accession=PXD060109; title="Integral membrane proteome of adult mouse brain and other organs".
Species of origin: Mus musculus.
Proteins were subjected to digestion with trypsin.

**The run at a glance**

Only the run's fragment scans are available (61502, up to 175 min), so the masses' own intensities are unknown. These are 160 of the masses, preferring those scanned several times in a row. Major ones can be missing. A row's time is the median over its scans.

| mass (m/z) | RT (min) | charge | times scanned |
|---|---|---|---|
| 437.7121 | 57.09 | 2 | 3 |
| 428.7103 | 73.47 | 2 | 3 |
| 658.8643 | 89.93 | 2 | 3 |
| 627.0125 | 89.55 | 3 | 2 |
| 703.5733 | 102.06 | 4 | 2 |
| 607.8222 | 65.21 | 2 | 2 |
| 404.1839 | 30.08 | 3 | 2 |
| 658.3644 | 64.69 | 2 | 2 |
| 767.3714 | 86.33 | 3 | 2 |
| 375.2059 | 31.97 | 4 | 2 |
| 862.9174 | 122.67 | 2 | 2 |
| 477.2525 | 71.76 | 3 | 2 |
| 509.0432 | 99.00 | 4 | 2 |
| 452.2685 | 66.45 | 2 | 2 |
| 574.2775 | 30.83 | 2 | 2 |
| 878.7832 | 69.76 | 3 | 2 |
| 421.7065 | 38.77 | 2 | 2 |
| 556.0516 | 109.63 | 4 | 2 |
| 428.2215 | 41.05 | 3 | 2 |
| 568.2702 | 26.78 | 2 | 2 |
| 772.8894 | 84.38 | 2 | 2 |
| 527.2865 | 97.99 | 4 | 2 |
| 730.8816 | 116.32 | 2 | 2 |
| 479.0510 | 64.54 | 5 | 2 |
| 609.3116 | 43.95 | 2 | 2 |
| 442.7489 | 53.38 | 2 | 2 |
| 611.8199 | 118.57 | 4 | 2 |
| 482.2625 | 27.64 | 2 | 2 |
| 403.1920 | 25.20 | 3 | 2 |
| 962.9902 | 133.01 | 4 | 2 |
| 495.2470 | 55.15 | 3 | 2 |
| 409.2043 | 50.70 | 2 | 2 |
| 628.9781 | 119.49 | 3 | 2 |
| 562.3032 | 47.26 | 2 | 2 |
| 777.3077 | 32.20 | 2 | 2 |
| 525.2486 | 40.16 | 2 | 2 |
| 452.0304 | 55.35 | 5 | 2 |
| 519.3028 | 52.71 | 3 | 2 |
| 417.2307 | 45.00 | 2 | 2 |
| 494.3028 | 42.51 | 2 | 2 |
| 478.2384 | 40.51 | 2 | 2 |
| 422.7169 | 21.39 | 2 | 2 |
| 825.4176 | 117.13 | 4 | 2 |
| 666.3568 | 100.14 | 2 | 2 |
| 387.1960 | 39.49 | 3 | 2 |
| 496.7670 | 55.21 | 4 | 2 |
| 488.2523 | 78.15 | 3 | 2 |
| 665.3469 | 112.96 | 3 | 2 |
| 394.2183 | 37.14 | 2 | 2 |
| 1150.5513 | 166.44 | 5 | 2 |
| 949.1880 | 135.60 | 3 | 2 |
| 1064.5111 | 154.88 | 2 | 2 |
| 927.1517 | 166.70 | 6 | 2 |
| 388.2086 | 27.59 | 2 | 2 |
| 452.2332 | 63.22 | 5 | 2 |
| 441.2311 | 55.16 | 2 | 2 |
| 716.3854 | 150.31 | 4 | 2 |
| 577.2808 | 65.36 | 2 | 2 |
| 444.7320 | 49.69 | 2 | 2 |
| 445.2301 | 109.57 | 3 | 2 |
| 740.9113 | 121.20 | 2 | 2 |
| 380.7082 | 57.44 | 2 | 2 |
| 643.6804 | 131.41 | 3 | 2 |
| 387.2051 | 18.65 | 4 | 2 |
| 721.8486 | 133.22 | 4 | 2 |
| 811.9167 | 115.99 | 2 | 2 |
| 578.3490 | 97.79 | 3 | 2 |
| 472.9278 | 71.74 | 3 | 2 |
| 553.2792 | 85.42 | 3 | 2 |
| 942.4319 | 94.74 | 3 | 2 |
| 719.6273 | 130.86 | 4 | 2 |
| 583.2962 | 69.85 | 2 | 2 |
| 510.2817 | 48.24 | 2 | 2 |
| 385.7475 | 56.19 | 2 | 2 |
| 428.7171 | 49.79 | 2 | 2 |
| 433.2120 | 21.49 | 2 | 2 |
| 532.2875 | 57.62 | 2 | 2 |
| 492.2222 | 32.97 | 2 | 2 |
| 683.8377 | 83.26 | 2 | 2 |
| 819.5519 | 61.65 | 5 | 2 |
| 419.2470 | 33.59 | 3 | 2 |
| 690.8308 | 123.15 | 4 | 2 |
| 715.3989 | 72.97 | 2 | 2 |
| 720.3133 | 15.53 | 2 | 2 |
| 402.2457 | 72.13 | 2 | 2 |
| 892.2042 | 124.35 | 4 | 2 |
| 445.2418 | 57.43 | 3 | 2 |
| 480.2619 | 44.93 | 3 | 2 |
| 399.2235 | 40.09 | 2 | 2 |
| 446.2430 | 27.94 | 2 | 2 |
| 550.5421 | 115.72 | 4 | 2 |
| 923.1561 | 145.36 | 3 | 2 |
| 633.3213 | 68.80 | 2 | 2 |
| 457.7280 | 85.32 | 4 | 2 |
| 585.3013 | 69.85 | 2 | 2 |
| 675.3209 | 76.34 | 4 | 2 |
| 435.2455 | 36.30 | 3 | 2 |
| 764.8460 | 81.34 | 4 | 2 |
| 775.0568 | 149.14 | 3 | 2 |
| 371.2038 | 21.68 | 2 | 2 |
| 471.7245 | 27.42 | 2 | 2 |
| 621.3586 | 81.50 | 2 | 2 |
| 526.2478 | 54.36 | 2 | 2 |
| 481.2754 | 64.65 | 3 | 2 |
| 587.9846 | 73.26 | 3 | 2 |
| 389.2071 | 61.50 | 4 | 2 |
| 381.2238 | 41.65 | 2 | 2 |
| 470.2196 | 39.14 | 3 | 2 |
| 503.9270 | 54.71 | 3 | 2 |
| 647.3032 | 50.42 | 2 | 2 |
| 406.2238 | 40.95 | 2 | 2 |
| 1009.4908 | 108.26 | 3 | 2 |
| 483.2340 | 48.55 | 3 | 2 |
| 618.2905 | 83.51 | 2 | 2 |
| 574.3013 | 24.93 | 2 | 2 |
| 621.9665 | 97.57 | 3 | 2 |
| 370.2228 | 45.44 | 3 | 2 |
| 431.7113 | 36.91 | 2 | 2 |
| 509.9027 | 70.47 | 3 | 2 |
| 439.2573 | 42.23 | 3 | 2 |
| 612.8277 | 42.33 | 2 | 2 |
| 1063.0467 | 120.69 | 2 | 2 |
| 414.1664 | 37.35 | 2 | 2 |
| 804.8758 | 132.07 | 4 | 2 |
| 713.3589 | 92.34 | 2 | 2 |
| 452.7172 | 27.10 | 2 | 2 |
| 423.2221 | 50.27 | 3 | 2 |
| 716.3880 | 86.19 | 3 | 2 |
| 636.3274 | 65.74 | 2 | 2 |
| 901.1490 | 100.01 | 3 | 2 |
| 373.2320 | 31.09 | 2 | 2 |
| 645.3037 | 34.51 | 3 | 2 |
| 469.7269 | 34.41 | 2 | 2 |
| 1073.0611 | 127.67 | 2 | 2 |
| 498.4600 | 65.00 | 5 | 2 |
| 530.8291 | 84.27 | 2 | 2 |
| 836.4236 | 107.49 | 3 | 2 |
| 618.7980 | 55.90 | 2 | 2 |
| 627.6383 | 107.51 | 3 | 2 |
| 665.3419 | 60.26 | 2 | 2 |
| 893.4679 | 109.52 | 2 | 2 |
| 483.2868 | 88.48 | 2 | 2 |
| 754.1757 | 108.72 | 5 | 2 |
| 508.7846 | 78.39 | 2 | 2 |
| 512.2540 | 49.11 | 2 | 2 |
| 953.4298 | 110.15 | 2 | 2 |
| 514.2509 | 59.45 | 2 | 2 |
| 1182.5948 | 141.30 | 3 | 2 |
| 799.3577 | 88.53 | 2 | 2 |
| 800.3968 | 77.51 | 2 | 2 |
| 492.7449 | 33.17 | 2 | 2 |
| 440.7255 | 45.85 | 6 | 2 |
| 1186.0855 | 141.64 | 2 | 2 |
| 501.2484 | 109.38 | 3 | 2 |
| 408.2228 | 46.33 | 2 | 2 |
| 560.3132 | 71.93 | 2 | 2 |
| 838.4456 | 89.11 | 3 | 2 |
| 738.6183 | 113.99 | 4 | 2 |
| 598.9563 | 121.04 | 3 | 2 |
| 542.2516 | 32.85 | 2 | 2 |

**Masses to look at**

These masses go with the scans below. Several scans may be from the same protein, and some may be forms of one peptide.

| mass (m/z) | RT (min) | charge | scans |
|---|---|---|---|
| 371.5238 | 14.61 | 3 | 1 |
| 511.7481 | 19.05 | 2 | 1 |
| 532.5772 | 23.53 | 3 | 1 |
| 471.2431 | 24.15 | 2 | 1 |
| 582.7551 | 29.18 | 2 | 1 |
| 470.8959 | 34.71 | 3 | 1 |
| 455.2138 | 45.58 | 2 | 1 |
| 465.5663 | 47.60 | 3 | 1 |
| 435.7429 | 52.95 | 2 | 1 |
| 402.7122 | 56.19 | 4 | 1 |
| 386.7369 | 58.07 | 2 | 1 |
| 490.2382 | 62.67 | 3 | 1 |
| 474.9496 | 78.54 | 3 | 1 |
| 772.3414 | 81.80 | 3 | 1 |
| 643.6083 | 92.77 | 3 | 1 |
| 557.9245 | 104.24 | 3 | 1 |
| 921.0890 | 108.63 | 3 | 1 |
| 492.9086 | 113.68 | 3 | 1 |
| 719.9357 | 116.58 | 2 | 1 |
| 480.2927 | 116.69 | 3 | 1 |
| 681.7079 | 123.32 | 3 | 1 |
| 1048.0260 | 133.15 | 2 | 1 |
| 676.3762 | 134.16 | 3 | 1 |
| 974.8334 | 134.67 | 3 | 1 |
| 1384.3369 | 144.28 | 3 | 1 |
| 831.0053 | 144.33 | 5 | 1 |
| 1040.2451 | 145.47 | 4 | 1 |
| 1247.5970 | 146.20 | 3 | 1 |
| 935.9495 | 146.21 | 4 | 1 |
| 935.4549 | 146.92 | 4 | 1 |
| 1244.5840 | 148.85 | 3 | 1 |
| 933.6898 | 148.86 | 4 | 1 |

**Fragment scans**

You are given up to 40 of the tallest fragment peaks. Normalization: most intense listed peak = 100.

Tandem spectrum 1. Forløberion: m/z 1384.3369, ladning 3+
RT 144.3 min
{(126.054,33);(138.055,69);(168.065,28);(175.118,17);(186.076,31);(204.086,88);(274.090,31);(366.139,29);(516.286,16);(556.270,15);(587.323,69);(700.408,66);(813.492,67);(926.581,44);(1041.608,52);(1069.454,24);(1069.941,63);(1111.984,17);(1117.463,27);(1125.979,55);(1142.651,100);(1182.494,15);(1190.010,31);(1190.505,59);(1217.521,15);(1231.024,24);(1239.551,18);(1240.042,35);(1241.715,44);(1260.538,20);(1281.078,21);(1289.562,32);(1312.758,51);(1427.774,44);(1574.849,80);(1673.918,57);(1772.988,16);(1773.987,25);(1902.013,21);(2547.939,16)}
Interpreted peaks: 175.12 -> y1 +R | 516.29 -> y4 +NNL | 587.32 -> y5 +A | 700.41 -> y6 +I | 813.49 -> y7 +I | 926.58 -> y8 +I | 1041.61 -> y9 +D | 1142.65 -> y10 +T | 1241.72 -> y11 +V | 1312.76 -> y12 +A | 1427.77 -> y13 +D | 1574.85 -> y14 +F | 1673.92 -> y15 +V | 1772.99 -> y16 +V | 556.27 -> b5 | 1260.54 -> b10 | 1125.98 -> b19^2 | 1190.01 -> b20^2 +Q | 1239.55 -> b21^2 +V | 1117.46 -> b19-NH3^2 | 1231.02 -> b21-NH3^2 | 1190.51 -> b20^2 13C | 1240.04 -> b21^2 13C | 1773.99 -> y16 13C
Shortlist: {"SPNKEIYC[+57.0215]HMTC[+57.0215]ATDTNNIQVVFDAVTDIIIANNLR": "very high, 99%"}
Protein: Guanine nucleotide-binding protein G(o) subunit alpha (Gnao1, P18872)

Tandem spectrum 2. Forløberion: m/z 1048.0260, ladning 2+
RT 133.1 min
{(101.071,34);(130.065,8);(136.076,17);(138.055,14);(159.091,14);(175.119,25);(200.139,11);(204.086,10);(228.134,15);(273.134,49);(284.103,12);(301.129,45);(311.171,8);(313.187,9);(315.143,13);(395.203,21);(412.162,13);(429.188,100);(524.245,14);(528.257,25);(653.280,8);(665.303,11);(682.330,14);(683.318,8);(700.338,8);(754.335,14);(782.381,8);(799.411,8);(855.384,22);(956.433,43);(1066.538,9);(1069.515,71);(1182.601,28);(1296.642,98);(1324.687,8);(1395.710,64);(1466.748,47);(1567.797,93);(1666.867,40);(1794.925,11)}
Interpreted peaks: 175.12 -> y1 +R | 395.20 -> y3 +GY | 524.25 -> y4 +E | 754.34 -> y6 +TE | 855.38 -> y7 +T | 956.43 -> y8 +T | 1069.52 -> y9 +L | 1182.60 -> y10 +I | 1296.64 -> y11 +N | 1395.71 -> y12 +V | 1466.75 -> y13 +A | 1567.80 -> y14 +T | 1666.87 -> y15 +V | 1794.93 -> y16 +Q | 301.13 -> b2 +NW | 429.19 -> b3 +Q | 528.26 -> b4 +V | 700.34 -> b6 +TA | 799.41 -> b7 +V | 284.10 -> b2-NH3 | 412.16 -> b3-NH3 | 682.33 -> b6-H2O | 683.32 -> b6-NH3 | 782.38 -> b7-NH3 | 1324.69 -> b12-NH3 | 273.13 -> a2 | 200.14 -> int(QV-CO) | 228.13 -> int(QV) | 315.14 -> int(WQ) | 101.07 -> immonium Q | 136.08 -> immonium Y | 159.09 -> immonium W
Shortlist: {"NWQVTAVNILTTTEEGYR": "very high, 99%"}
Protein: Glutamate receptor 1 (Gria1, P23818)

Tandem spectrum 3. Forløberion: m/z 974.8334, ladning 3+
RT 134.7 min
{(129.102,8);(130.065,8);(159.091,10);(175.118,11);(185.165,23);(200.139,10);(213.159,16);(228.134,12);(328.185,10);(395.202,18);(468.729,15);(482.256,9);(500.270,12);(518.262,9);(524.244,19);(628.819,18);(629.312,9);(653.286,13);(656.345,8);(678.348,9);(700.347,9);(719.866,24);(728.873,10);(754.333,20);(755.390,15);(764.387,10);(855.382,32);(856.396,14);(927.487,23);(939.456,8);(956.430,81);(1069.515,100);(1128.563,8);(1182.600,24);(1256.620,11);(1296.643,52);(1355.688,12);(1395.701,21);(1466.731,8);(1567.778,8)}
Against scan 2, the neutral mass is about 827.44 Da heavier. The peaks in common include scan 2's y7, y8, y9, y10, y11, y12, y13 and y14. Shifted by that mass: that scan's b2 to 1128.56 (b10 here), b3 to 1256.62 (b11 here), b4 to 1355.69 (b12 here).
Interpreted peaks: 175.12 -> y1 +R | 395.20 -> y3 +GY | 524.24 -> y4 +E | 653.29 -> y5 +E | 754.33 -> y6 +T | 855.38 -> y7 +T | 956.43 -> y8 +T | 1069.52 -> y9 +L | 1182.60 -> y10 +I | 1296.64 -> y11 +N | 1395.70 -> y12 +V | 1466.73 -> y13 +A | 1567.78 -> y14 +T | 213.16 -> b2 +VL | 328.19 -> b3 +D | 500.27 -> b5 +TA | 700.35 -> b7 +AE | 1128.56 -> b10 +KNW | 1256.62 -> b11 +Q | 628.82 -> b11^2 | 1355.69 -> b12 +V | 678.35 -> b12^2 | 728.87 -> b13^2 +T | 764.39 -> b14^2 +A | 927.49 -> b17^2 +VNI | 482.26 -> b5-H2O | 719.87 -> b13-H2O^2 | 755.39 -> b14-H2O^2 | 185.17 -> a2 | 200.14 -> int(QV-CO) | 228.13 -> int(QV) | 159.09 -> immonium W
Shortlist: {"VLDTAAEKNWQVTAVNILTTTEEGYR": "very high, 99%"}
Protein: Glutamate receptor 1 (Gria1, P23818)

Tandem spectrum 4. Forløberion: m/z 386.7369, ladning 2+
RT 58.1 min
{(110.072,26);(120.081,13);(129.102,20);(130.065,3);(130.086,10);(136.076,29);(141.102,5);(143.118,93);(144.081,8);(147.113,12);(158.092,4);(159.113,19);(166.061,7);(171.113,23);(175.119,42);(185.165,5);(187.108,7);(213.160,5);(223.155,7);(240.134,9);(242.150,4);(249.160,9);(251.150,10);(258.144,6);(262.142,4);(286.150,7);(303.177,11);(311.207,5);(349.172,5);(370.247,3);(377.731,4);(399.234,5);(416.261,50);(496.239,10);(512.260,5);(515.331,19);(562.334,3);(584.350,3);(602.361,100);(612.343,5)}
Interpreted peaks: 175.12 -> y1 +R | 303.18 -> y2 +Q | 416.26 -> y3 +L | 515.33 -> y4 +V | 602.36 -> y5 +S | 171.11 -> b2 +GL | 258.14 -> b3 +S | 158.09 -> y1-NH3 | 286.15 -> y2-NH3 | 399.23 -> y3-NH3 | 584.35 -> y5-H2O | 240.13 -> b3-H2O | 143.12 -> a2 | 377.73 -> precursor-H2O^2 | 159.11 -> int(SV-CO) | 185.17 -> int(VL-CO) | 187.11 -> int(SV) | 213.16 -> int(VL) | 242.15 -> int(LQ)
Shortlist: {"GLSVLQR": "very high, 98%"}
Protein: Glutamate receptor 1 (Gria1, P23818)

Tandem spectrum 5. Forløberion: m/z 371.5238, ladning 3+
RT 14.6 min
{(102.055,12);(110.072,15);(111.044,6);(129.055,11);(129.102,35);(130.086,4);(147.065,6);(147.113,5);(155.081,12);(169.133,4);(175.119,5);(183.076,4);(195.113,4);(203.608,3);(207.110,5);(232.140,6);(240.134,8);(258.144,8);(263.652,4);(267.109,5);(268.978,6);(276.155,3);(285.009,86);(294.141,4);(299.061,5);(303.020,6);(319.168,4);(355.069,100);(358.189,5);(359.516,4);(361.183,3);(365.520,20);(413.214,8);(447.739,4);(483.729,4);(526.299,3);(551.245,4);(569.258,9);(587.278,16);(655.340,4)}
Interpreted peaks: 147.11 -> y1 +K | 276.16 -> y2 +E | 413.21 -> y3 +H | 207.11 -> y3^2 | 526.30 -> y4 +L | 263.65 -> y4^2 | 655.34 -> y5 +E | 294.14 -> b5^2 | 483.73 -> b8^2 +LHE | 129.10 -> y1-H2O | 130.09 -> y1-NH3 | 258.14 -> y2-H2O | 319.17 -> y5-H2O^2 | 447.74 -> y7-H2O^2 | 183.08 -> b2-H2O | 569.26 -> b5-H2O | 102.06 -> a1 | 365.52 -> precursor-H2O^3 | 110.07 -> immonium H
Shortlist: {"EAEKELHEK": "very high, 99%"}
Protein: Septin-11 (Septin11, Q8C1B7) (or a close relative)

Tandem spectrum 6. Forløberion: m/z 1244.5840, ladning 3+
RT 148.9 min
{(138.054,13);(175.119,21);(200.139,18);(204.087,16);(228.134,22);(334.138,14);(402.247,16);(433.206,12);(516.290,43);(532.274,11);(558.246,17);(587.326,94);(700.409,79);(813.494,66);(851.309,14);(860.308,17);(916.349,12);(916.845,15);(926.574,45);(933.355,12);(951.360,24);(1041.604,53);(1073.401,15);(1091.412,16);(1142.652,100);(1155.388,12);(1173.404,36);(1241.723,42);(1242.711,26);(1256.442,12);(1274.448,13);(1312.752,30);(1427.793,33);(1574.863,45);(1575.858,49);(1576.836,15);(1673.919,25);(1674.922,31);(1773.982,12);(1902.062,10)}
Against scan 1, this peptide measures about 419.26 Da lighter. Shared peaks include that scan's y8, y9, y10, y11, y12, y13, y14 and y15. Shifted by that mass, divided by the ion's charge: that scan's b19^2 to 916.35 (b15^2 here).
Interpreted peaks: 175.12 -> y1 +R | 402.25 -> y3 +NL | 516.29 -> y4 +N | 587.33 -> y5 +A | 700.41 -> y6 +I | 813.49 -> y7 +I | 926.57 -> y8 +I | 1041.60 -> y9 +D | 1142.65 -> y10 +T | 1241.72 -> y11 +V | 1312.75 -> y12 +A | 1427.79 -> y13 +D | 1574.86 -> y14 +F | 1673.92 -> y15 +V | 951.36 -> b7 | 1173.40 -> b9 +C[+47.9847]A | 1274.45 -> b10 +T | 916.35 -> b15^2 | 933.36 -> b7-H2O | 1155.39 -> b9-H2O | 1256.44 -> b10-H2O | 200.14 -> int(NI-CO) | 228.13 -> int(NI) | 334.14 -> int(FDA) | 433.21 -> int(VFDA) | 916.85 -> b15^2 13C | 1575.86 -> y14 13C | 1674.92 -> y15 13C
Shortlist: {"EIYC[+57.0215]HM[+15.9949]TC[+47.9847]ATDTNNIQVVFDAVTDIIIANNLR": "moderate, 80%", "EIYC[+57.0215]H[+15.9949]MTC[+47.9847]ATDTNNIQVVFDAVTDIIIANNLR": "very low, 5%"}
The doubt is over which residue is modified.
Protein: Guanine nucleotide-binding protein G(o) subunit alpha (Gnao1, P18872)

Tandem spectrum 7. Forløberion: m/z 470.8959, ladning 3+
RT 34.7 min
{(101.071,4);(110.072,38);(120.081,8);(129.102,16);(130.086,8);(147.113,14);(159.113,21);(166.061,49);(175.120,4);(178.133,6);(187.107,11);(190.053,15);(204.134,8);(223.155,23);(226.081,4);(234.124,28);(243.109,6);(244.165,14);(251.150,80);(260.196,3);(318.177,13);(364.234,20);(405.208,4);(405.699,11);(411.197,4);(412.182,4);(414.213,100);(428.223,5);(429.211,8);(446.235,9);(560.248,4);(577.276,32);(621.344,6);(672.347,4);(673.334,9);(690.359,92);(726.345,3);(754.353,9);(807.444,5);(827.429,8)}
Interpreted peaks: 147.11 -> y1 +K | 260.20 -> y2 +I | 621.34 -> y5 +SHH | 807.44 -> y7 +SV | 190.05 -> b1 +[+42.0106]-M[+15.9949] | 129.10 -> y1-H2O | 130.09 -> y1-NH3 | 726.35 -> b7-CH4SO | 101.07 -> immonium Q | 110.07 -> immonium H
Shortlist: {"[+42.0106]-M[+15.9949]NQTASVSHHIK": "high, 90%"}
Protein: Dipeptidylpeptidase 10 (Dpp10, A0A5F8MPK1)
Looks chimeric with: IHLMQNGK [z=2] - 204.13 -> y2 | 251.15 -> b2 | 318.18 -> y3 | 364.23 -> b3 | 446.24 -> y4 | 577.28 -> y5 | 690.36 -> y6

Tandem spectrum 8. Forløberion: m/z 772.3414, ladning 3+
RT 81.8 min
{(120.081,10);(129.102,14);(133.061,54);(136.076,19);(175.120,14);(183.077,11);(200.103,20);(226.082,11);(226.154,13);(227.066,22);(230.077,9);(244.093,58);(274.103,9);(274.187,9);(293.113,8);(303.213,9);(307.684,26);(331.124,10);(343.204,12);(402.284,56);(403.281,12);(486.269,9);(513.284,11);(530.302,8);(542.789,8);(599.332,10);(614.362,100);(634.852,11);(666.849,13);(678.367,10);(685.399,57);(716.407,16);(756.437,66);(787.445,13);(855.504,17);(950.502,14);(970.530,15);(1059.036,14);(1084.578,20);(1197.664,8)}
Interpreted peaks: no assignments
Shortlist: unassigned

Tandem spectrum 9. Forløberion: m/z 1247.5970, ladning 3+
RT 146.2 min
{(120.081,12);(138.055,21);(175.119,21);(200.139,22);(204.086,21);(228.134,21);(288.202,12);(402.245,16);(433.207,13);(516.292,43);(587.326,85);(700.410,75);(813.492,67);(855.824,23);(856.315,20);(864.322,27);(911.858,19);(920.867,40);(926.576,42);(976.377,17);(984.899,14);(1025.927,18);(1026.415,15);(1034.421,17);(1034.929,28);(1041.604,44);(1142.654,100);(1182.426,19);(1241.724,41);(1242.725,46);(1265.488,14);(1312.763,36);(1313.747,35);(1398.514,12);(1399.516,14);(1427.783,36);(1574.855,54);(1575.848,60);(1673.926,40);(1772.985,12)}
Compared with scan 1, this peptide measures about 410.22 Da lighter. Recurring here: scan 1's y9, y10, y11, y12, y13, y14, y15 and y16. Moved by the same mass, divided by the ion's charge: that scan's b19^2 to 920.87 (b15^2 here), b20^2 to 984.90 (b16^2 here), b21^2 to 1034.42 (b17^2 here).
Interpreted peaks: 175.12 -> y1 +R | 288.20 -> y2 +L | 402.25 -> y3 +N | 516.29 -> y4 +N | 587.33 -> y5 +A | 700.41 -> y6 +I | 813.49 -> y7 +I | 926.58 -> y8 +I | 1041.60 -> y9 +D | 1142.65 -> y10 +T | 1241.72 -> y11 +V | 1312.76 -> y12 +A | 1427.78 -> y13 +D | 1574.86 -> y14 +F | 1673.93 -> y15 +V | 1772.99 -> y16 +V | 1182.43 -> b9 | 1398.51 -> b11 +TD | 864.32 -> b14^2 +TNN | 920.87 -> b15^2 +I | 984.90 -> b16^2 +Q | 1034.42 -> b17^2 +V | 1265.49 -> b10-H2O | 855.82 -> b14-NH3^2 | 911.86 -> b15-H2O^2 | 976.38 -> b16-NH3^2 | 1025.93 -> b17-NH3^2 | 200.14 -> int(NI-CO) | 228.13 -> int(NI) | 433.21 -> int(VFDA) | 120.08 -> immonium F | 1034.93 -> b17^2 13C | 1242.73 -> y11 13C | 1399.52 -> b11 13C | 1575.85 -> y14 13C
Shortlist: {"EIYC[+57.0215]HM[+15.9949]TC[+57.0215]ATDTNNIQVVFDAVTDIIIANNLR": "very high, 99%"}
Protein: Guanine nucleotide-binding protein G(o) subunit alpha (Gnao1, P18872)

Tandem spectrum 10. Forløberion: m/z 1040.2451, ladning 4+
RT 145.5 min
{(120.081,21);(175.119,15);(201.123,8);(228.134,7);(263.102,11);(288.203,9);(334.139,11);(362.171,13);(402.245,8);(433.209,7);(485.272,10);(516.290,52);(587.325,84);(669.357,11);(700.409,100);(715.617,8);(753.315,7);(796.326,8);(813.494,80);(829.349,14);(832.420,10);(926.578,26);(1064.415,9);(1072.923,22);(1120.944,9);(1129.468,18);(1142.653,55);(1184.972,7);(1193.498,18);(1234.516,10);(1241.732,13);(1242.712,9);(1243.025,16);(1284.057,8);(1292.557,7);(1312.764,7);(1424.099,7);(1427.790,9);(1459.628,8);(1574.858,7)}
Against scan 1, this peptide measures about 6.96 Da heavier. Shared peaks include that scan's y6, y7, y8, y10, y11, y12, y13 and y14. Moved by the same mass, divided by the ion's charge: that scan's b19^2 to 1129.47, b20^2 to 1193.50, b21^2 to 1243.03.
Interpreted peaks: 175.12 -> y1 +R | 288.20 -> y2 +L | 402.25 -> y3 +N | 516.29 -> y4 +N | 587.33 -> y5 +A | 700.41 -> y6 +I | 813.49 -> y7 +I | 926.58 -> y8 +I | 1142.65 -> y10 +TD | 1241.73 -> y11 +V | 1312.76 -> y12 +A | 1427.79 -> y13 +D | 1574.86 -> y14 +F | 669.36 -> b6 | 832.42 -> b7 +Y | 1072.92 -> b18^2 | 715.62 -> b18^3 | 1129.47 -> b19^2 +I | 753.32 -> b19^3 | 1193.50 -> b20^2 +Q | 1243.03 -> b21^2 +V | 1292.56 -> b22^2 +V | 1064.42 -> b18-NH3^2 | 1120.94 -> b19-NH3^2 | 1184.97 -> b20-NH3^2 | 1234.52 -> b21-NH3^2 | 1284.06 -> b22-NH3^2 | 201.12 -> int(VT) | 228.13 -> int(NI) | 263.10 -> int(FD) | 334.14 -> int(FDA) | 362.17 -> int(VFD) | 433.21 -> int(VFDA) | 485.27 -> int(NKEI) | 120.08 -> immonium F
Shortlist: {"SPNKEIYC[+57.0215]HM[+15.9949]TC[+47.9847]ATDTNNIQVVFDAVTDIIIANNLR": "moderate, 70%", "SPNKEIYC[+57.0215]H[+15.9949]MTC[+47.9847]ATDTNNIQVVFDAVTDIIIANNLR": "very low, 5%"}
The doubt is over which residue is modified.
Protein: Guanine nucleotide-binding protein G(o) subunit alpha (Gnao1, P18872), if the peptide is right

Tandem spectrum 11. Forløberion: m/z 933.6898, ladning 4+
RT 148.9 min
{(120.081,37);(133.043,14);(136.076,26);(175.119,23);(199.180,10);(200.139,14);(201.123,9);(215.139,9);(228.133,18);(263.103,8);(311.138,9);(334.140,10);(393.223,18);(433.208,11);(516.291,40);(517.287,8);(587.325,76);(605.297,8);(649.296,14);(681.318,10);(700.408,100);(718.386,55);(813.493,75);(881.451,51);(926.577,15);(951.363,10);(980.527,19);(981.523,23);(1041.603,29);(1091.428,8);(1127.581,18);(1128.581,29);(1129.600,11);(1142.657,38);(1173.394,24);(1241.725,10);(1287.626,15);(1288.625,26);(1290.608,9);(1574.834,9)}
Interpreted peaks: 175.12 -> y1 +R | 516.29 -> y4 +NNL | 587.33 -> y5 +A | 700.41 -> y6 +I | 813.49 -> y7 +I | 926.58 -> y8 +I | 1041.60 -> y9 +D | 1142.66 -> y10 +T | 1241.73 -> y11 +V | 1574.83 -> y14 +FDA | 951.36 -> b7 | 1173.39 -> b9 +C[+47.9847]A | 215.14 -> a2 | 200.14 -> int(NI-CO) | 201.12 -> int(VT) | 228.13 -> int(NI) | 263.10 -> int(FD) | 334.14 -> int(FDA) | 433.21 -> int(VFDA) | 120.08 -> immonium F | 133.04 -> immonium C(cam) | 136.08 -> immonium Y
Shortlist: {"EIYC[+57.0215]HM[+15.9949]TC[+47.9847]ATDTNNIQVVFDAVTDIIIANNLR": "very low, 35%"}
Protein: Guanine nucleotide-binding protein G(o) subunit alpha (Gnao1, P18872), if the peptide is right

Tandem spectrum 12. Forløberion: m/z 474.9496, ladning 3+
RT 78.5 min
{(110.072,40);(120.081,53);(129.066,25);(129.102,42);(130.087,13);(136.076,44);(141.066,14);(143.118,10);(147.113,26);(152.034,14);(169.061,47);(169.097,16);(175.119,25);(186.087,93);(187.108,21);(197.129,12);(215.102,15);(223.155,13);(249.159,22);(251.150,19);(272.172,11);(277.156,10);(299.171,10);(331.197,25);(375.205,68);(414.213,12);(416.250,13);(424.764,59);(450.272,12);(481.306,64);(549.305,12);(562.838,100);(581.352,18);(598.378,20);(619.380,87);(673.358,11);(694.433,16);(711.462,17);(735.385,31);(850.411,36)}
Interpreted peaks: 175.12 -> y1 +R | 272.17 -> y2 +P | 598.38 -> y5 +GLR | 711.46 -> y6 +I | 424.76 -> y7^2 +H | 481.31 -> y8^2 +L | 562.84 -> y9^2 +Y | 619.38 -> y10^2 +L | 186.09 -> b2 +GQ | 299.17 -> b3 +L | 581.35 -> y5-NH3 | 694.43 -> y6-NH3 | 416.25 -> y7-NH3^2 | 169.06 -> b2-NH3 | 223.16 -> int(LH-CO) | 249.16 -> int(LY-CO) | 251.15 -> int(LH) | 277.16 -> int(LY) | 414.21 -> int(YLH) | 110.07 -> immonium H | 136.08 -> immonium Y
Shortlist: {"GQLYLHIGLRPR": "very high, 99%"}
Protein: Neuroligin 4-like (Nlgn4l, B0F2B4)

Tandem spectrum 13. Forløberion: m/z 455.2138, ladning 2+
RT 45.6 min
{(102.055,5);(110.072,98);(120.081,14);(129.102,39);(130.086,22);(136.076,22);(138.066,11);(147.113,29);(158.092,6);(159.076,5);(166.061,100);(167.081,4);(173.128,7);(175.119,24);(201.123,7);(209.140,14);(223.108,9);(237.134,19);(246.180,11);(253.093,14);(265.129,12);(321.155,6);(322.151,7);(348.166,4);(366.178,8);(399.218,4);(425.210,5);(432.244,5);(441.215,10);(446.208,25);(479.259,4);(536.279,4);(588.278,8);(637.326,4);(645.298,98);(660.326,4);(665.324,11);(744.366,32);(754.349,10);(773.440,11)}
Interpreted peaks: 175.12 -> y1 +R | 425.21 -> y3 +SY | 588.28 -> y4 +Y | 645.30 -> y5 +G | 744.37 -> y6 +V | 166.06 -> b1 +[+27.9949]-H | 265.13 -> b2 +V | 322.15 -> b3 +G | 158.09 -> y1-NH3 | 321.16 -> y2-NH3 | 138.07 -> a1 | 237.13 -> a2 | 446.21 -> precursor-H2O^2 | 110.07 -> immonium H | 136.08 -> immonium Y
Shortlist: {"[+27.9949]-HVGYSYR": "high, 90%"}
Protein: Glutamate receptor 1 (Gria1, P23818)

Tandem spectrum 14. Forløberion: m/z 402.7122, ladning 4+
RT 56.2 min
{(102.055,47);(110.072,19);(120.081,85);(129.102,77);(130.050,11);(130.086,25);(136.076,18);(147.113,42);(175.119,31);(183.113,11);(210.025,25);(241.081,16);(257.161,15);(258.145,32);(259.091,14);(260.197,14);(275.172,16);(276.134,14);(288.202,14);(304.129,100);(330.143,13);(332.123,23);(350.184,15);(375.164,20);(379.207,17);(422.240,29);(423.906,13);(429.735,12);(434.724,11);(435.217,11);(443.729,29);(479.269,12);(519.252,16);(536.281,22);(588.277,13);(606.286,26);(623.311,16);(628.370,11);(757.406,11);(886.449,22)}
Interpreted peaks: 147.11 -> y1 +K | 275.17 -> y2 +Q | 422.24 -> y3 +F | 536.28 -> y4 +N | 623.31 -> y5 +S | 129.10 -> b2^2 +KK | 628.37 -> b5 +ELE | 757.41 -> b6 +E | 379.21 -> b6^2 | 886.45 -> b7 +E | 443.73 -> b7^2 | 130.09 -> y1-NH3 | 257.16 -> y2-H2O | 258.15 -> y2-NH3 | 519.25 -> y4-NH3 | 606.29 -> y5-NH3 | 434.72 -> b7-H2O^2 | 435.22 -> b7-NH3^2 | 241.08 -> int(EE-H2O) | 259.09 -> int(EE) | 276.13 -> int(FQ) | 102.06 -> immonium E | 120.08 -> immonium F
Shortlist: {"KKELEEEVSNFQK": "very high, 99%"}
Protein: Septin-11 (Septin11, Q8C1B7)

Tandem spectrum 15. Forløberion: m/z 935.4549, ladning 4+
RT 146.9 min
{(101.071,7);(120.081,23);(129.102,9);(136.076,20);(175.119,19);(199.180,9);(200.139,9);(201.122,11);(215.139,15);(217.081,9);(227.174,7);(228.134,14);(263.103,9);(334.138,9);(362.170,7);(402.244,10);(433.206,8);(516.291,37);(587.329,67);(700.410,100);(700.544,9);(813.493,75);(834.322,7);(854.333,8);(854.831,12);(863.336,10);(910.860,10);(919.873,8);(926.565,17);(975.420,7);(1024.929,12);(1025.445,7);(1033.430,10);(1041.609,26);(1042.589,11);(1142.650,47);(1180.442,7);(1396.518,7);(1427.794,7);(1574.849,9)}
Compared with scan 9, this peptide measures about 1.98 Da lighter. Shared peaks include scan 9's y5, y6, y7, y8, y9, y10, y13 and y14. Shifted by that mass, divided by the ion's charge: that scan's b9 to 1180.44, b11 to 1396.52, b14^2 to 863.34, b15^2 to 919.87, b17^2 to 1033.43.
Interpreted peaks: 175.12 -> y1 +R | 402.24 -> y3 +NL | 516.29 -> y4 +N | 587.33 -> y5 +A | 700.41 -> y6 +I | 813.49 -> y7 +I | 926.57 -> y8 +I | 1041.61 -> y9 +D | 1142.65 -> y10 +T | 1427.79 -> y13 +DAV | 1574.85 -> y14 +F | 834.32 -> b6 | 1180.44 -> b9 +TC[+71.0371]A | 1396.52 -> b11 +TD | 863.34 -> b14^2 +TNN | 919.87 -> b15^2 +I | 1033.43 -> b17^2 +QV | 854.33 -> b14-H2O^2 | 854.83 -> b14-NH3^2 | 910.86 -> b15-H2O^2 | 1024.93 -> b17-NH3^2 | 215.14 -> a2 | 199.18 -> int(II-CO) | 200.14 -> int(NI-CO) | 201.12 -> int(VT) | 217.08 -> int(TD) | 227.17 -> int(II) | 228.13 -> int(NI) | 263.10 -> int(FD) | 334.14 -> int(FDA) | 362.17 -> int(VFD) | 433.21 -> int(VFDA) | 101.07 -> immonium Q | 120.08 -> immonium F | 136.08 -> immonium Y
Shortlist: {"EIYC[+57.0215]HMTC[+71.0371]ATDTNNIQVVFDAVTDIIIANNLR": "moderate, 70%"}
Protein: Guanine nucleotide-binding protein G(o) subunit alpha (Gnao1, P18872), if the peptide is right

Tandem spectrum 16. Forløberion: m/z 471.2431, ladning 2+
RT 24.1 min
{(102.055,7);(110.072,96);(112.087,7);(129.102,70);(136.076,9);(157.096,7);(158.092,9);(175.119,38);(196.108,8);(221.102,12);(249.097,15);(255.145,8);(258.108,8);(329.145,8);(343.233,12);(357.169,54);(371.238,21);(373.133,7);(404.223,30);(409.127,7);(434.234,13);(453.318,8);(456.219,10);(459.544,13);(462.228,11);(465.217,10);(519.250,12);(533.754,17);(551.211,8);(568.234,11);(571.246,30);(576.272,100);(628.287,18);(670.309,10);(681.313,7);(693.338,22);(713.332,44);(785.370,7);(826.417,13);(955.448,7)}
Interpreted peaks: 175.12 -> y1 +R | 371.24 -> y3 +VP | 785.37 -> y7 | 456.22 -> b4 | 571.25 -> b5 +D | 670.31 -> b6 +V | 158.09 -> y1-NH3 | 255.15 -> y2-NH3 | 681.31 -> y6-NH3 | 112.09 -> immonium R-NH3
Shortlist: {"RSPDDVPR": "very high, 99%"}
Protein: Neuroligin 4-like (Nlgn4l, B0F2B4)

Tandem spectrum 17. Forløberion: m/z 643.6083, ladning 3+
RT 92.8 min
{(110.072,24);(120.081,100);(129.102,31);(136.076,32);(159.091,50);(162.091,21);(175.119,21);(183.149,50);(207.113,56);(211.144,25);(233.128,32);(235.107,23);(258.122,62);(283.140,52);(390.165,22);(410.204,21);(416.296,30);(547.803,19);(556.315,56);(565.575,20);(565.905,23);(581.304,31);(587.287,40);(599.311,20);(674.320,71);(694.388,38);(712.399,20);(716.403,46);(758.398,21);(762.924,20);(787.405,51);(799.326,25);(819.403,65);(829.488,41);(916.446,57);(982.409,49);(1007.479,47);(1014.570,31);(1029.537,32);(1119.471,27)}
Interpreted peaks: 175.12 -> y1 +R | 982.41 -> y8 | 1119.47 -> y9 +H | 799.33 -> y12^2 +YEW | 565.58 -> y13^3 +P | 235.11 -> b2 +FS | 207.11 -> a2 | 390.17 -> int(PYE) | 110.07 -> immonium H | 120.08 -> immonium F | 136.08 -> immonium Y | 159.09 -> immonium W | 565.91 -> y13^3 13C
Shortlist: {"FSPYEWHSEEFEEGR": "moderate, 70%", "FSPYEWHTEEFEDGR": "very low, 20%"}
The evidence is split between these peptides.
Protein: Glutamate receptor 1 (Gria1, P23818), if the peptide is right

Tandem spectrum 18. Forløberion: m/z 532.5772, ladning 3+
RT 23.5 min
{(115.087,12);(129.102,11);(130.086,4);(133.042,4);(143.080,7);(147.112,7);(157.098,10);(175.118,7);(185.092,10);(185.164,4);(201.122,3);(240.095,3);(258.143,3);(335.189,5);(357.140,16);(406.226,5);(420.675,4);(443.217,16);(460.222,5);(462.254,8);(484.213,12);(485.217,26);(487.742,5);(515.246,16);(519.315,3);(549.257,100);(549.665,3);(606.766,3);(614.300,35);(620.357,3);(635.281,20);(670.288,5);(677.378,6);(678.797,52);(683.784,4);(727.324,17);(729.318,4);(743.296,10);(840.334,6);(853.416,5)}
Interpreted peaks: 175.12 -> y1 +R | 460.22 -> y6 | 614.30 -> y8 +PG | 729.32 -> y9 +D | 443.22 -> y10^2 +R | 549.26 -> y12^2 +PD | 606.77 -> y13^2 +D | 635.28 -> y14^2 +G | 678.80 -> y15^2 +S | 727.32 -> y16^2 +P | 485.22 -> y16^3 | 143.08 -> b2 +AA | 670.29 -> y15-NH3^2 | 115.09 -> a2 | 157.10 -> int(PS-CO) | 185.09 -> int(PS) | 357.14 -> int(PSGD) | 484.21 -> int(DPDR)
Shortlist: {"AAPSGDPDRDPGGGGGGR": "very high, 99%"}
Protein: Neuroligin 4-like (Nlgn4l, B0F2B4)
Looks chimeric with: EGSDGTLATSK [z=2] - 147.11 -> y1 | 335.19 -> y3 | 406.23 -> y4 | 519.32 -> y5 | 620.36 -> y6 | 677.38 -> y7

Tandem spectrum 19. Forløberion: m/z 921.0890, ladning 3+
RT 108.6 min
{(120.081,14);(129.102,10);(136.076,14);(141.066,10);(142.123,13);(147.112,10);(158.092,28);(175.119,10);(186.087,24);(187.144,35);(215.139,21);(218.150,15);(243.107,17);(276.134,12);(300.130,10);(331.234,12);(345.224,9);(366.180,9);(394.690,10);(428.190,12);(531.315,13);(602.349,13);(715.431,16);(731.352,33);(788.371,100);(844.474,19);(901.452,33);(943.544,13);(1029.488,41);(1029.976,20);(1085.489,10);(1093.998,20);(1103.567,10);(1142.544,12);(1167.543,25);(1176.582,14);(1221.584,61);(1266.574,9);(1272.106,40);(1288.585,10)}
Interpreted peaks: 147.11 -> y1 +K | 218.15 -> y2 +A | 331.23 -> y3 +I | 531.32 -> y5 +AE | 602.35 -> y6 +A | 715.43 -> y7 +L | 844.47 -> y8 +E | 943.54 -> y9 +V | 1103.57 -> y10 +C[+57.0215] | 1029.49 -> y18^2 | 1094.00 -> y19^2 +E | 1167.54 -> y20^2 +F | 1288.59 -> y22^2 +NQ | 186.09 -> b2 +NA | 300.13 -> b3 +N | 428.19 -> b4 +Q | 129.10 -> y1-H2O | 1085.49 -> y19-NH3^2 | 158.09 -> a2 | 243.11 -> int(NQ) | 276.13 -> int(QF) | 120.08 -> immonium F | 136.08 -> immonium Y
Shortlist: {"NANQFEGNDRYEGYC[+57.0215]VELAAEIAK": "very high, 99%"}
Protein: Glutamate receptor 1 (Gria1, P23818)

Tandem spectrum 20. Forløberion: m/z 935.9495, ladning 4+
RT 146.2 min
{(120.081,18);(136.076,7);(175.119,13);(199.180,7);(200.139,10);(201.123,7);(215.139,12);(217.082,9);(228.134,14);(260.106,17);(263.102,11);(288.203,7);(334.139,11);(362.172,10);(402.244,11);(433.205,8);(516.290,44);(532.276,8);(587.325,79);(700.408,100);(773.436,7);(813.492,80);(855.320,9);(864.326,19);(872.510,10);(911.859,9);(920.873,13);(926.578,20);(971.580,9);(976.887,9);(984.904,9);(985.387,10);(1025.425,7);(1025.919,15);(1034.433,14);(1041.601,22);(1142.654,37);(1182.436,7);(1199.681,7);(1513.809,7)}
The same neutral mass as scan 9, at another charge and at about the same time. The peaks in common include scan 9's y3, y4, y5, y6, y7, y8, y9 and y10.
Interpreted peaks: 175.12 -> y1 +R | 288.20 -> y2 +L | 402.24 -> y3 +N | 516.29 -> y4 +N | 587.33 -> y5 +A | 700.41 -> y6 +I | 813.49 -> y7 +I | 926.58 -> y8 +I | 1041.60 -> y9 +D | 1142.65 -> y10 +T | 1182.44 -> b9 | 864.33 -> b14^2 | 920.87 -> b15^2 +I | 984.90 -> b16^2 +Q | 1034.43 -> b17^2 +V | 855.32 -> b14-H2O^2 | 911.86 -> b15-H2O^2 | 1025.43 -> b17-H2O^2 | 1025.92 -> b17-NH3^2 | 215.14 -> a2 | 200.14 -> int(NI-CO) | 201.12 -> int(VT) | 217.08 -> int(TD) | 228.13 -> int(NI) | 263.10 -> int(FD) | 334.14 -> int(FDA) | 362.17 -> int(VFD) | 433.21 -> int(VFDA) | 120.08 -> immonium F | 136.08 -> immonium Y
Shortlist: {"EIYC[+57.0215]HM[+15.9949]TC[+57.0215]ATDTNNIQVVFDAVTDIIIANNLR": "high, 90%"}
Protein: Guanine nucleotide-binding protein G(o) subunit alpha (Gnao1, P18872)
Looks chimeric with: MQVNAEEVVVGDLVEIK [z=2] - 260.11 -> b2 | 773.44 -> y7 | 872.51 -> y8 | 971.58 -> y9 | 1199.68 -> y11 | 1513.81 -> y14

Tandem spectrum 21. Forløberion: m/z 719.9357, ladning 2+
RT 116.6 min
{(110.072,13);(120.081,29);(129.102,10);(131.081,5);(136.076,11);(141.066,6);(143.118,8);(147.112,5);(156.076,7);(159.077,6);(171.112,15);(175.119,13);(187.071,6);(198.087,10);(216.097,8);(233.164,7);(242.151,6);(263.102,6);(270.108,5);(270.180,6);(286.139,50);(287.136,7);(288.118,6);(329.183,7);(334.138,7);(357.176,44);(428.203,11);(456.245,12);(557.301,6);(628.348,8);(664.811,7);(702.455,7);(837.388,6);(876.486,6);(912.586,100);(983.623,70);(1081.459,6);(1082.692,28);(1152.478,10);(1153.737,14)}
Interpreted peaks: 175.12 -> y1 +R | 702.46 -> y6 | 912.59 -> y8 +PL | 983.62 -> y9 +A | 1082.69 -> y10 +V | 1153.74 -> y11 +A | 187.07 -> b2 +AD | 286.14 -> b3 +V | 357.18 -> b4 +A | 456.25 -> b5 +V | 159.08 -> a2 | 329.18 -> a4 | 143.12 -> int(VA-CO) | 171.11 -> int(VA) | 242.15 -> int(AVA) | 270.18 -> int(VAV)
Shortlist: {"ADVAVAPLTITLVR": "very high, 99%"}
Protein: Glutamate receptor 1 (Gria1, P23818)

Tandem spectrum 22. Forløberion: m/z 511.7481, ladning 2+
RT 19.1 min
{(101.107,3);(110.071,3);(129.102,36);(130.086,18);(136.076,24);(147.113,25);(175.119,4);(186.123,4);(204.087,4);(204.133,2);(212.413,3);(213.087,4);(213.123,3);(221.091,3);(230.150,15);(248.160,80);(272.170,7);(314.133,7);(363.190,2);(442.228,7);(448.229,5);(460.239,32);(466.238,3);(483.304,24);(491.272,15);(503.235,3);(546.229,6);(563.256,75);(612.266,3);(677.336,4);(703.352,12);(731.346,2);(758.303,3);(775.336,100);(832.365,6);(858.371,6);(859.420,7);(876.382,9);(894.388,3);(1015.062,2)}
Interpreted peaks: 147.11 -> y1 +K | 248.16 -> y2 +T | 363.19 -> y3 +D | 460.24 -> y4 +P | 859.42 -> y8 | 221.09 -> b2 +YG | 448.23 -> b4 +AR | 563.26 -> b5 +D | 775.34 -> b7 +PD | 876.38 -> b8 +T | 129.10 -> y1-H2O | 130.09 -> y1-NH3 | 230.15 -> y2-H2O | 442.23 -> y4-H2O | 546.23 -> b5-NH3 | 758.30 -> b7-NH3 | 858.37 -> b8-H2O | 503.24 -> precursor-NH3^2 | 213.09 -> int(DP) | 314.13 -> int(PDT) | 101.11 -> immonium K | 136.08 -> immonium Y
Shortlist: {"YGARDPDTK": "very high, 99%"}
Protein: Glutamate receptor 1 (Gria1, P23818)

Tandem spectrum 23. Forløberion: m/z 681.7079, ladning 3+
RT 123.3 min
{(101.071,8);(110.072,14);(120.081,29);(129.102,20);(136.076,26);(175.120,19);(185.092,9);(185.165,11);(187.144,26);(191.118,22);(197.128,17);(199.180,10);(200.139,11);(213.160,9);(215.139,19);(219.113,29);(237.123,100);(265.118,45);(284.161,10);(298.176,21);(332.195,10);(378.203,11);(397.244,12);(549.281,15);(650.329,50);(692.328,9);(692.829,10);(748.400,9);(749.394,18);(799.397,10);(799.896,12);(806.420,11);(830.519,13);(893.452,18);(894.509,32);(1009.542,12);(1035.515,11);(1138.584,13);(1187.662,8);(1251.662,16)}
Interpreted peaks: 894.51 -> y7 | 1009.54 -> y8 +D | 1138.58 -> y9 +E | 1251.66 -> y10 +L | 265.12 -> b2 +TY | 378.20 -> b3 +I | 129.10 -> y1-H2O | 830.52 -> y7-CH4SO | 1187.66 -> y10-CH4SO | 237.12 -> a2 | 136.08 -> immonium Y
Shortlist: {"TYIVTTILEDPYVM[+15.9949]LKK": "high, 90%"}
Protein: Glutamate receptor 1 (Gria1, P23818)

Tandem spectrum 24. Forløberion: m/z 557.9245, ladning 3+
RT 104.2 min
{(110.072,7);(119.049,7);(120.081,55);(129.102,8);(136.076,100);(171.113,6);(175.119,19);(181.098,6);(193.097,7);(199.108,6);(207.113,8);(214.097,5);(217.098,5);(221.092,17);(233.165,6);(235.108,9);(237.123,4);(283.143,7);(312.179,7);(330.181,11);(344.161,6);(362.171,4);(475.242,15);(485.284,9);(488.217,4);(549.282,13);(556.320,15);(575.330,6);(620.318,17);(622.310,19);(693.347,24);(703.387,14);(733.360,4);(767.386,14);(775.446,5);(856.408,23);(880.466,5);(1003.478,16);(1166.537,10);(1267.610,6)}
Interpreted peaks: 175.12 -> y1 +R | 312.18 -> y2 +H | 475.24 -> y3 +Y | 622.31 -> y4 +F | 693.35 -> y5 +A | 856.41 -> y6 +Y | 1003.48 -> y7 +F | 1166.54 -> y8 +Y | 221.09 -> b2 +YG | 488.22 -> b5-H2O | 193.10 -> a2 | 171.11 -> int(PT-CO) | 181.10 -> int(PT-H2O) | 199.11 -> int(PT) | 344.16 -> int(PTY-H2O) | 362.17 -> int(PTY) | 110.07 -> immonium H | 120.08 -> immonium F | 136.08 -> immonium Y
Shortlist: {"YGSPTYFYAFYHR": "very high, 99%"}
Protein: Neuroligin 4-like (Nlgn4l, B0F2B4)
Looks chimeric with: FSLFAGGM[+15.9949]LR [z=2] - 235.11 -> b2 | 549.28 -> y5 | 620.32 -> y6 | 767.39 -> y7 | 880.47 -> y8

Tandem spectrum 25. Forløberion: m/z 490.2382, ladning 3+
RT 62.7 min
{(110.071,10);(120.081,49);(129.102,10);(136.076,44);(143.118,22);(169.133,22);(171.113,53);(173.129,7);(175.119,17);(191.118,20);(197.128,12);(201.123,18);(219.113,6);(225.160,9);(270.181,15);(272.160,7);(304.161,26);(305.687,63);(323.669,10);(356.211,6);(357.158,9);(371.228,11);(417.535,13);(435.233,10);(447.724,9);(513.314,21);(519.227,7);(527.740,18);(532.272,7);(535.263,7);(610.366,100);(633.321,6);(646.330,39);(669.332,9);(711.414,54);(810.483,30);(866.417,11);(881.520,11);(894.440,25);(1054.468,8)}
Interpreted peaks: 175.12 -> y1 +R | 304.16 -> y2 +E | 532.27 -> y4 +LD | 669.33 -> y5 +H | 894.44 -> y7 +PQ | 447.72 -> y7^2 | 1054.47 -> y8 +C[+57.0215] | 527.74 -> y8^2 | 417.54 -> y10^3 +PV | 219.11 -> b2 +FA | 519.23 -> y8-NH3^2 | 191.12 -> a2 | 357.16 -> int(PVC[+57.0215]) | 110.07 -> immonium H | 120.08 -> immonium F
Shortlist: {"FAPVC[+57.0215]PQHLDER": "very high, 99%"}
Protein: Neuroligin 4-like (Nlgn4l, B0F2B4)

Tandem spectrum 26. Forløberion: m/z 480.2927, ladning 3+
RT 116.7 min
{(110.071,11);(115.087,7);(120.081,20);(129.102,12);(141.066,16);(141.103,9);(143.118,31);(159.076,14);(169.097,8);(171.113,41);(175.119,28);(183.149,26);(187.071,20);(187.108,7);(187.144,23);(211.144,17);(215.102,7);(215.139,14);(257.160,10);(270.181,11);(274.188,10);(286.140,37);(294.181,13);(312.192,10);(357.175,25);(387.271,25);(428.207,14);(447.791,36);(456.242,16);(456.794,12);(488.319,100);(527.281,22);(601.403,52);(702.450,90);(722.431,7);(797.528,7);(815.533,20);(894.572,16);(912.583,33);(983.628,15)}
Same neutral mass as scan 21, in a different charge state and at about the same time. Shared peaks include scan 21's b2, b3, b4, b5, y1, y6, y8 and y9.
Interpreted peaks: 175.12 -> y1 +R | 274.19 -> y2 +V | 387.27 -> y3 +L | 488.32 -> y4 +T | 601.40 -> y5 +I | 702.45 -> y6 +T | 815.53 -> y7 +L | 912.58 -> y8 +P | 456.79 -> y8^2 | 983.63 -> y9 +A | 187.07 -> b2 +AD | 286.14 -> b3 +V | 357.18 -> b4 +A | 456.24 -> b5 +V | 527.28 -> b6 +A | 257.16 -> y2-NH3 | 797.53 -> y7-H2O | 894.57 -> y8-H2O | 447.79 -> y8-H2O^2 | 159.08 -> a2 | 141.10 -> int(AP-CO) | 143.12 -> int(VA-CO) | 169.10 -> int(AP) | 171.11 -> int(VA) | 183.15 -> int(PL-CO) | 187.11 -> int(DV-CO) | 187.14 -> int(LT-CO) | 211.14 -> int(PL) | 215.10 -> int(DV) | 215.14 -> int(LT) | 270.18 -> int(VAV) | 294.18 -> int(PLT-H2O) | 312.19 -> int(PLT)
Shortlist: {"ADVAVAPLTITLVR": "very high, 99%"}
Protein: Glutamate receptor 1 (Gria1, P23818)

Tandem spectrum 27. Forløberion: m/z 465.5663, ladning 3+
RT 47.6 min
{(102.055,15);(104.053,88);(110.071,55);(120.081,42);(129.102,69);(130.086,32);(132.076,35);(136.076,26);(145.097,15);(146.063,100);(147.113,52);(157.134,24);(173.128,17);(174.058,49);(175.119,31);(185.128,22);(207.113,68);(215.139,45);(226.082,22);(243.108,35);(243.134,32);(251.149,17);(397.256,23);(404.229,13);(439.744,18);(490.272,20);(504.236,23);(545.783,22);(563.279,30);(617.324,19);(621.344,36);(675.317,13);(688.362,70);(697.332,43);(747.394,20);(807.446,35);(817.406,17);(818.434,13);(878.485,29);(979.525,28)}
Against scan 7, the neutral mass is about 15.99 Da lighter. The peaks in common include scan 7's y1, y5 and y7. Moved by the same mass: that scan's b1 to 174.06.
Interpreted peaks: 147.11 -> y1 +K | 397.26 -> y3 +HI | 621.34 -> y5 +SH | 807.45 -> y7 +SV | 404.23 -> y7^2 | 878.49 -> y8 +A | 439.74 -> y8^2 | 979.53 -> y9 +T | 490.27 -> y9^2 | 174.06 -> b1 +[+42.0106]-M | 129.10 -> y1-H2O | 130.09 -> y1-NH3 | 545.78 -> y10-NH3^2 | 146.06 -> a1 | 243.11 -> int(NQ) | 251.15 -> int(HI) | 104.05 -> immonium M | 110.07 -> immonium H
Shortlist: {"[+42.0106]-MNQTASVSHHIK": "very high, 99%"}
Protein: Dipeptidylpeptidase 10 (Dpp10, A0A5F8MPK1)

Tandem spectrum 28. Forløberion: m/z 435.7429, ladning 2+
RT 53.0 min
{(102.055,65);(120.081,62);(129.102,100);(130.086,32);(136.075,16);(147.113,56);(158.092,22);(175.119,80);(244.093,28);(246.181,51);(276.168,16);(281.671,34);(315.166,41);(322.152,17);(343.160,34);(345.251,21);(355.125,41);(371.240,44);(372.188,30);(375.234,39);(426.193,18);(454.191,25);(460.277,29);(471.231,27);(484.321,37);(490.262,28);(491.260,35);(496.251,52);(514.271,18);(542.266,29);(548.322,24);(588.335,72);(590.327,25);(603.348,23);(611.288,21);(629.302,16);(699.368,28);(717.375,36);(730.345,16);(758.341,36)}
Interpreted peaks: 175.12 -> y1 +R | 375.23 -> y3 +IS | 490.26 -> y4 +D | 603.35 -> y5 +I | 496.25 -> b4 | 158.09 -> y1-NH3
Shortlist: {"[-17.0265]-QRIDISR": "very high, 99%"}
Protein: Glutamate receptor 1 (Gria1, P23818)
Looks chimeric with: FKASGVEGADVVK [z=3] - 147.11 -> y1 | 246.18 -> y2 | 276.17 -> b2 | 345.25 -> y3 | 460.28 -> y4 | 491.26 -> b5 | 588.34 -> y6 | 590.33 -> b6 | 717.38 -> y7

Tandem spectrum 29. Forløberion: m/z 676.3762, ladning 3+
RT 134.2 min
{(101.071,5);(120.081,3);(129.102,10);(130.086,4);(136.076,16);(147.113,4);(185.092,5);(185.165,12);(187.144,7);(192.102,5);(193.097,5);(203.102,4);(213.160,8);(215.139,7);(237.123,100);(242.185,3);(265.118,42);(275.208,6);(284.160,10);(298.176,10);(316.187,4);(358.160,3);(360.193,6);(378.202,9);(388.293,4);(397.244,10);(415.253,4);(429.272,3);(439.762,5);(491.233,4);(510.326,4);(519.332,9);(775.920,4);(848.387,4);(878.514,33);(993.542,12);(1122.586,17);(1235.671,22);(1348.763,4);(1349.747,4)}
Relative to scan 23, this peptide measures about 16.00 Da lighter. The peaks in common include scan 23's b2 and b3. Moved by the same mass: that scan's y7 to 878.51, y8 to 993.54, y9 to 1122.59, y10 to 1235.67.
Interpreted peaks: 147.11 -> y1 +K | 275.21 -> y2 +K | 388.29 -> y3 +L | 519.33 -> y4 +M | 878.51 -> y7 +PYV | 439.76 -> y7^2 | 993.54 -> y8 +D | 1122.59 -> y9 +E | 1235.67 -> y10 +L | 1348.76 -> y11 +I | 265.12 -> b2 +TY | 378.20 -> b3 +I | 129.10 -> y1-H2O | 130.09 -> y1-NH3 | 360.19 -> b3-H2O | 237.12 -> a2 | 185.09 -> int(TT-H2O) | 185.17 -> int(IV-CO) | 187.14 -> int(TI-CO) | 203.10 -> int(TT) | 213.16 -> int(IV) | 215.14 -> int(TI) | 242.19 -> int(LK) | 298.18 -> int(TTI-H2O) | 316.19 -> int(TTI) | 358.16 -> int(LED) | 415.25 -> int(IVTT) | 429.27 -> int(TTIL) | 491.23 -> int(PYVM) | 136.08 -> immonium Y
Shortlist: {"TYIVTTILEDPYVMLKK": "very high, 99%"}
Protein: Glutamate receptor 1 (Gria1, P23818)

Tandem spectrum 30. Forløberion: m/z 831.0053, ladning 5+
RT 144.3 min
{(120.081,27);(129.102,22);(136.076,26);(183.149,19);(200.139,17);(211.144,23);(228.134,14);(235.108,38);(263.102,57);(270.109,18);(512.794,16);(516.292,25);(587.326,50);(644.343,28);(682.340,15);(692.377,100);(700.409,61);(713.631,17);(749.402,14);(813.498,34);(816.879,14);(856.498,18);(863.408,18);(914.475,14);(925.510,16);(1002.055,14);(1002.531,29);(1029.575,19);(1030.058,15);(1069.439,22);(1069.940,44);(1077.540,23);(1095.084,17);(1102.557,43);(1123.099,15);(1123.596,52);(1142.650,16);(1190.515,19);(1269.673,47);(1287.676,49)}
The same neutral mass as scan 1, in a different charge state and at about the same time. The peaks in common include that scan's y4, y5, y6, y7 and y10.
Interpreted peaks: 516.29 -> y4 | 587.33 -> y5 +A | 700.41 -> y6 +I | 813.50 -> y7 +I | 1142.65 -> y10 +TDI | 1069.44 -> b18^2 | 512.79 -> y9-NH3^2 | 120.08 -> immonium F | 136.08 -> immonium Y | 1069.94 -> b18^2 13C
Shortlist: {"SPNKEIYC[+57.0215]HMTC[+57.0215]ATDTNNIQVVFDAVTDIIIANNLR": "low, 60%"}
Protein: Guanine nucleotide-binding protein G(o) subunit alpha (Gnao1, P18872), if the peptide is right

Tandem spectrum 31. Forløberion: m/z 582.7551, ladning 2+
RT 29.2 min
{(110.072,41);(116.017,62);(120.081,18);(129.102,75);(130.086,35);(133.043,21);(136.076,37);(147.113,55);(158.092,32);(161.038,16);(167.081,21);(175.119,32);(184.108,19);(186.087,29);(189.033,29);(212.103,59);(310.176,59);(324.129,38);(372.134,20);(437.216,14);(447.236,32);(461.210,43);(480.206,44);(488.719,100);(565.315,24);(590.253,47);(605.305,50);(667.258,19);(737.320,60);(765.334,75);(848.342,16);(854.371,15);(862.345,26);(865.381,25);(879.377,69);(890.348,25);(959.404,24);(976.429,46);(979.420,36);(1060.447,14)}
Interpreted peaks: 175.12 -> y1 +R | 461.21 -> y4 +GND | 590.25 -> y5 +E | 737.32 -> y6 +F | 865.38 -> y7 +Q | 979.42 -> y8 +N | 186.09 -> b2 +NA | 158.09 -> a2 | 120.08 -> immonium F
Shortlist: {"NANQFEGNDR": "very high, 99%"}
Protein: Glutamate receptor 1 (Gria1, P23818)

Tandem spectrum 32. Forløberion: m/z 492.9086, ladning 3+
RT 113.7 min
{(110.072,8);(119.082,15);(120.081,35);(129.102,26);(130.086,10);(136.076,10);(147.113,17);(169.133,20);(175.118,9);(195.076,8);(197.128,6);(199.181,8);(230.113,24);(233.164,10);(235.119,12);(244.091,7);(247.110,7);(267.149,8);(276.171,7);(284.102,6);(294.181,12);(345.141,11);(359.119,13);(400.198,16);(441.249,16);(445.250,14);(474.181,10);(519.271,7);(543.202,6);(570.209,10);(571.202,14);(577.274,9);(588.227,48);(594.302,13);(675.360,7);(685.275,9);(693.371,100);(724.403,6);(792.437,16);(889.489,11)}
Interpreted peaks: no assignments
Shortlist: unknown

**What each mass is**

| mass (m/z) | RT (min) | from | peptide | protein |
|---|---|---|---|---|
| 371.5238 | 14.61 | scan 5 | EAEKELHEK | Septin11 (or a close relative) |
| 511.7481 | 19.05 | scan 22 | YGARDPDTK | Gria1 |
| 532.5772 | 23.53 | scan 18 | AAPSGDPDRDPGGGGGGR | Nlgn4l |
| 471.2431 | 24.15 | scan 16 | RSPDDVPR | Nlgn4l |
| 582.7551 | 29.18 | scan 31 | NANQFEGNDR | Gria1 |
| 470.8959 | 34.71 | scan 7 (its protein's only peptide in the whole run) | [+42.0106]-M[+15.9949]NQTASVSHHIK | Dpp10 (rests on one peptide) |
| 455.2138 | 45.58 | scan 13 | [+27.9949]-HVGYSYR | Gria1 |
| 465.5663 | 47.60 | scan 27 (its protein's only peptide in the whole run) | [+42.0106]-MNQTASVSHHIK | Dpp10 (rests on one peptide) |
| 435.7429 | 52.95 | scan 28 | [-17.0265]-QRIDISR | Gria1 |
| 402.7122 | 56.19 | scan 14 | KKELEEEVSNFQK | Septin11 |
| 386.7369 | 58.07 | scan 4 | GLSVLQR | Gria1 |
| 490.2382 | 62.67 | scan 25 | FAPVC[+57.0215]PQHLDER | Nlgn4l |
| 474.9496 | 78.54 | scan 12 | GQLYLHIGLRPR | Nlgn4l |
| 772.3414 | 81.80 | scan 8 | unassigned | - |
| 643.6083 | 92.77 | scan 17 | FSPYEWHSEEFEEGR (uncertain) | Gria1, if the peptide is right |
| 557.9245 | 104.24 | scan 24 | YGSPTYFYAFYHR | Nlgn4l |
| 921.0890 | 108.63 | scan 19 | NANQFEGNDRYEGYC[+57.0215]VELAAEIAK | Gria1 |
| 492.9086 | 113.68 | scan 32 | unassigned | - |
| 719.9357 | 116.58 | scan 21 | ADVAVAPLTITLVR | Gria1 |
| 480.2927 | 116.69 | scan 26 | ADVAVAPLTITLVR | Gria1 |
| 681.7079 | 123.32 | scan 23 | TYIVTTILEDPYVM[+15.9949]LKK | Gria1 |
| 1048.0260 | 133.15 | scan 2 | NWQVTAVNILTTTEEGYR | Gria1 |
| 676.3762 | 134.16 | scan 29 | TYIVTTILEDPYVMLKK | Gria1 |
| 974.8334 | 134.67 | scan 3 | VLDTAAEKNWQVTAVNILTTTEEGYR | Gria1 |
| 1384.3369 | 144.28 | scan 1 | SPNKEIYC[+57.0215]HMTC[+57.0215]ATDTNNIQVVFDAVTDIIIANNLR | Gnao1 |
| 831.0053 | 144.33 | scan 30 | SPNKEIYC[+57.0215]HMTC[+57.0215]ATDTNNIQVVFDAVTDIIIANNLR (uncertain) | Gnao1, if the peptide is right |
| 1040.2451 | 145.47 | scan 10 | SPNKEIYC[+57.0215]HM[+15.9949]TC[+47.9847]ATDTNNIQVVFDAVTDIIIANNLR (uncertain) | Gnao1, if the peptide is right |
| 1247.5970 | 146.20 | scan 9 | EIYC[+57.0215]HM[+15.9949]TC[+57.0215]ATDTNNIQVVFDAVTDIIIANNLR | Gnao1 |
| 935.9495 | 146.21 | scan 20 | EIYC[+57.0215]HM[+15.9949]TC[+57.0215]ATDTNNIQVVFDAVTDIIIANNLR | Gnao1 |
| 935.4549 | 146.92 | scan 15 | EIYC[+57.0215]HMTC[+71.0371]ATDTNNIQVVFDAVTDIIIANNLR (uncertain) | Gnao1, if the peptide is right |
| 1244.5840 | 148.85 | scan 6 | EIYC[+57.0215]HM[+15.9949]TC[+47.9847]ATDTNNIQVVFDAVTDIIIANNLR (site uncertain) | Gnao1 |
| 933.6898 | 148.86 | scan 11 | EIYC[+57.0215]HM[+15.9949]TC[+47.9847]ATDTNNIQVVFDAVTDIIIANNLR (only a guess) | Gnao1, if the peptide is right |

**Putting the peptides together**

- Scans 1, 6, 9 and 20: 2 peptides of Guanine nucleotide-binding protein G(o) subunit alpha (Gnao1, P18872). These scans cover residues 314-349 of its 354 residues. Scans 10, 11, 15 and 30 may belong here too.
- Scans 2, 3, 4, 13, 19, 21, 22, 23, 26, 28, 29 and 31: 10 peptides of Glutamate receptor 1 (Gria1, P23818). These scans cover residues 154-186, 310-316, 408-455, 464-472 and 486-499 of its 907 residues. Scan 17 may belong here too.
- Scans 5 and 14: 2 peptides of Septin-11 (Septin11, Q8C1B7). These scans cover residues 358-366 and 385-397 of its 431 residues. 1 of the peptides could also come from a close relative.
- Scans 12, 16, 18, 24 and 25: 5 peptides of Neuroligin 4-like (Nlgn4l, B0F2B4). These scans cover residues 89-100, 514-526, 639-650, 688-705 and 879-886 of its 945 residues.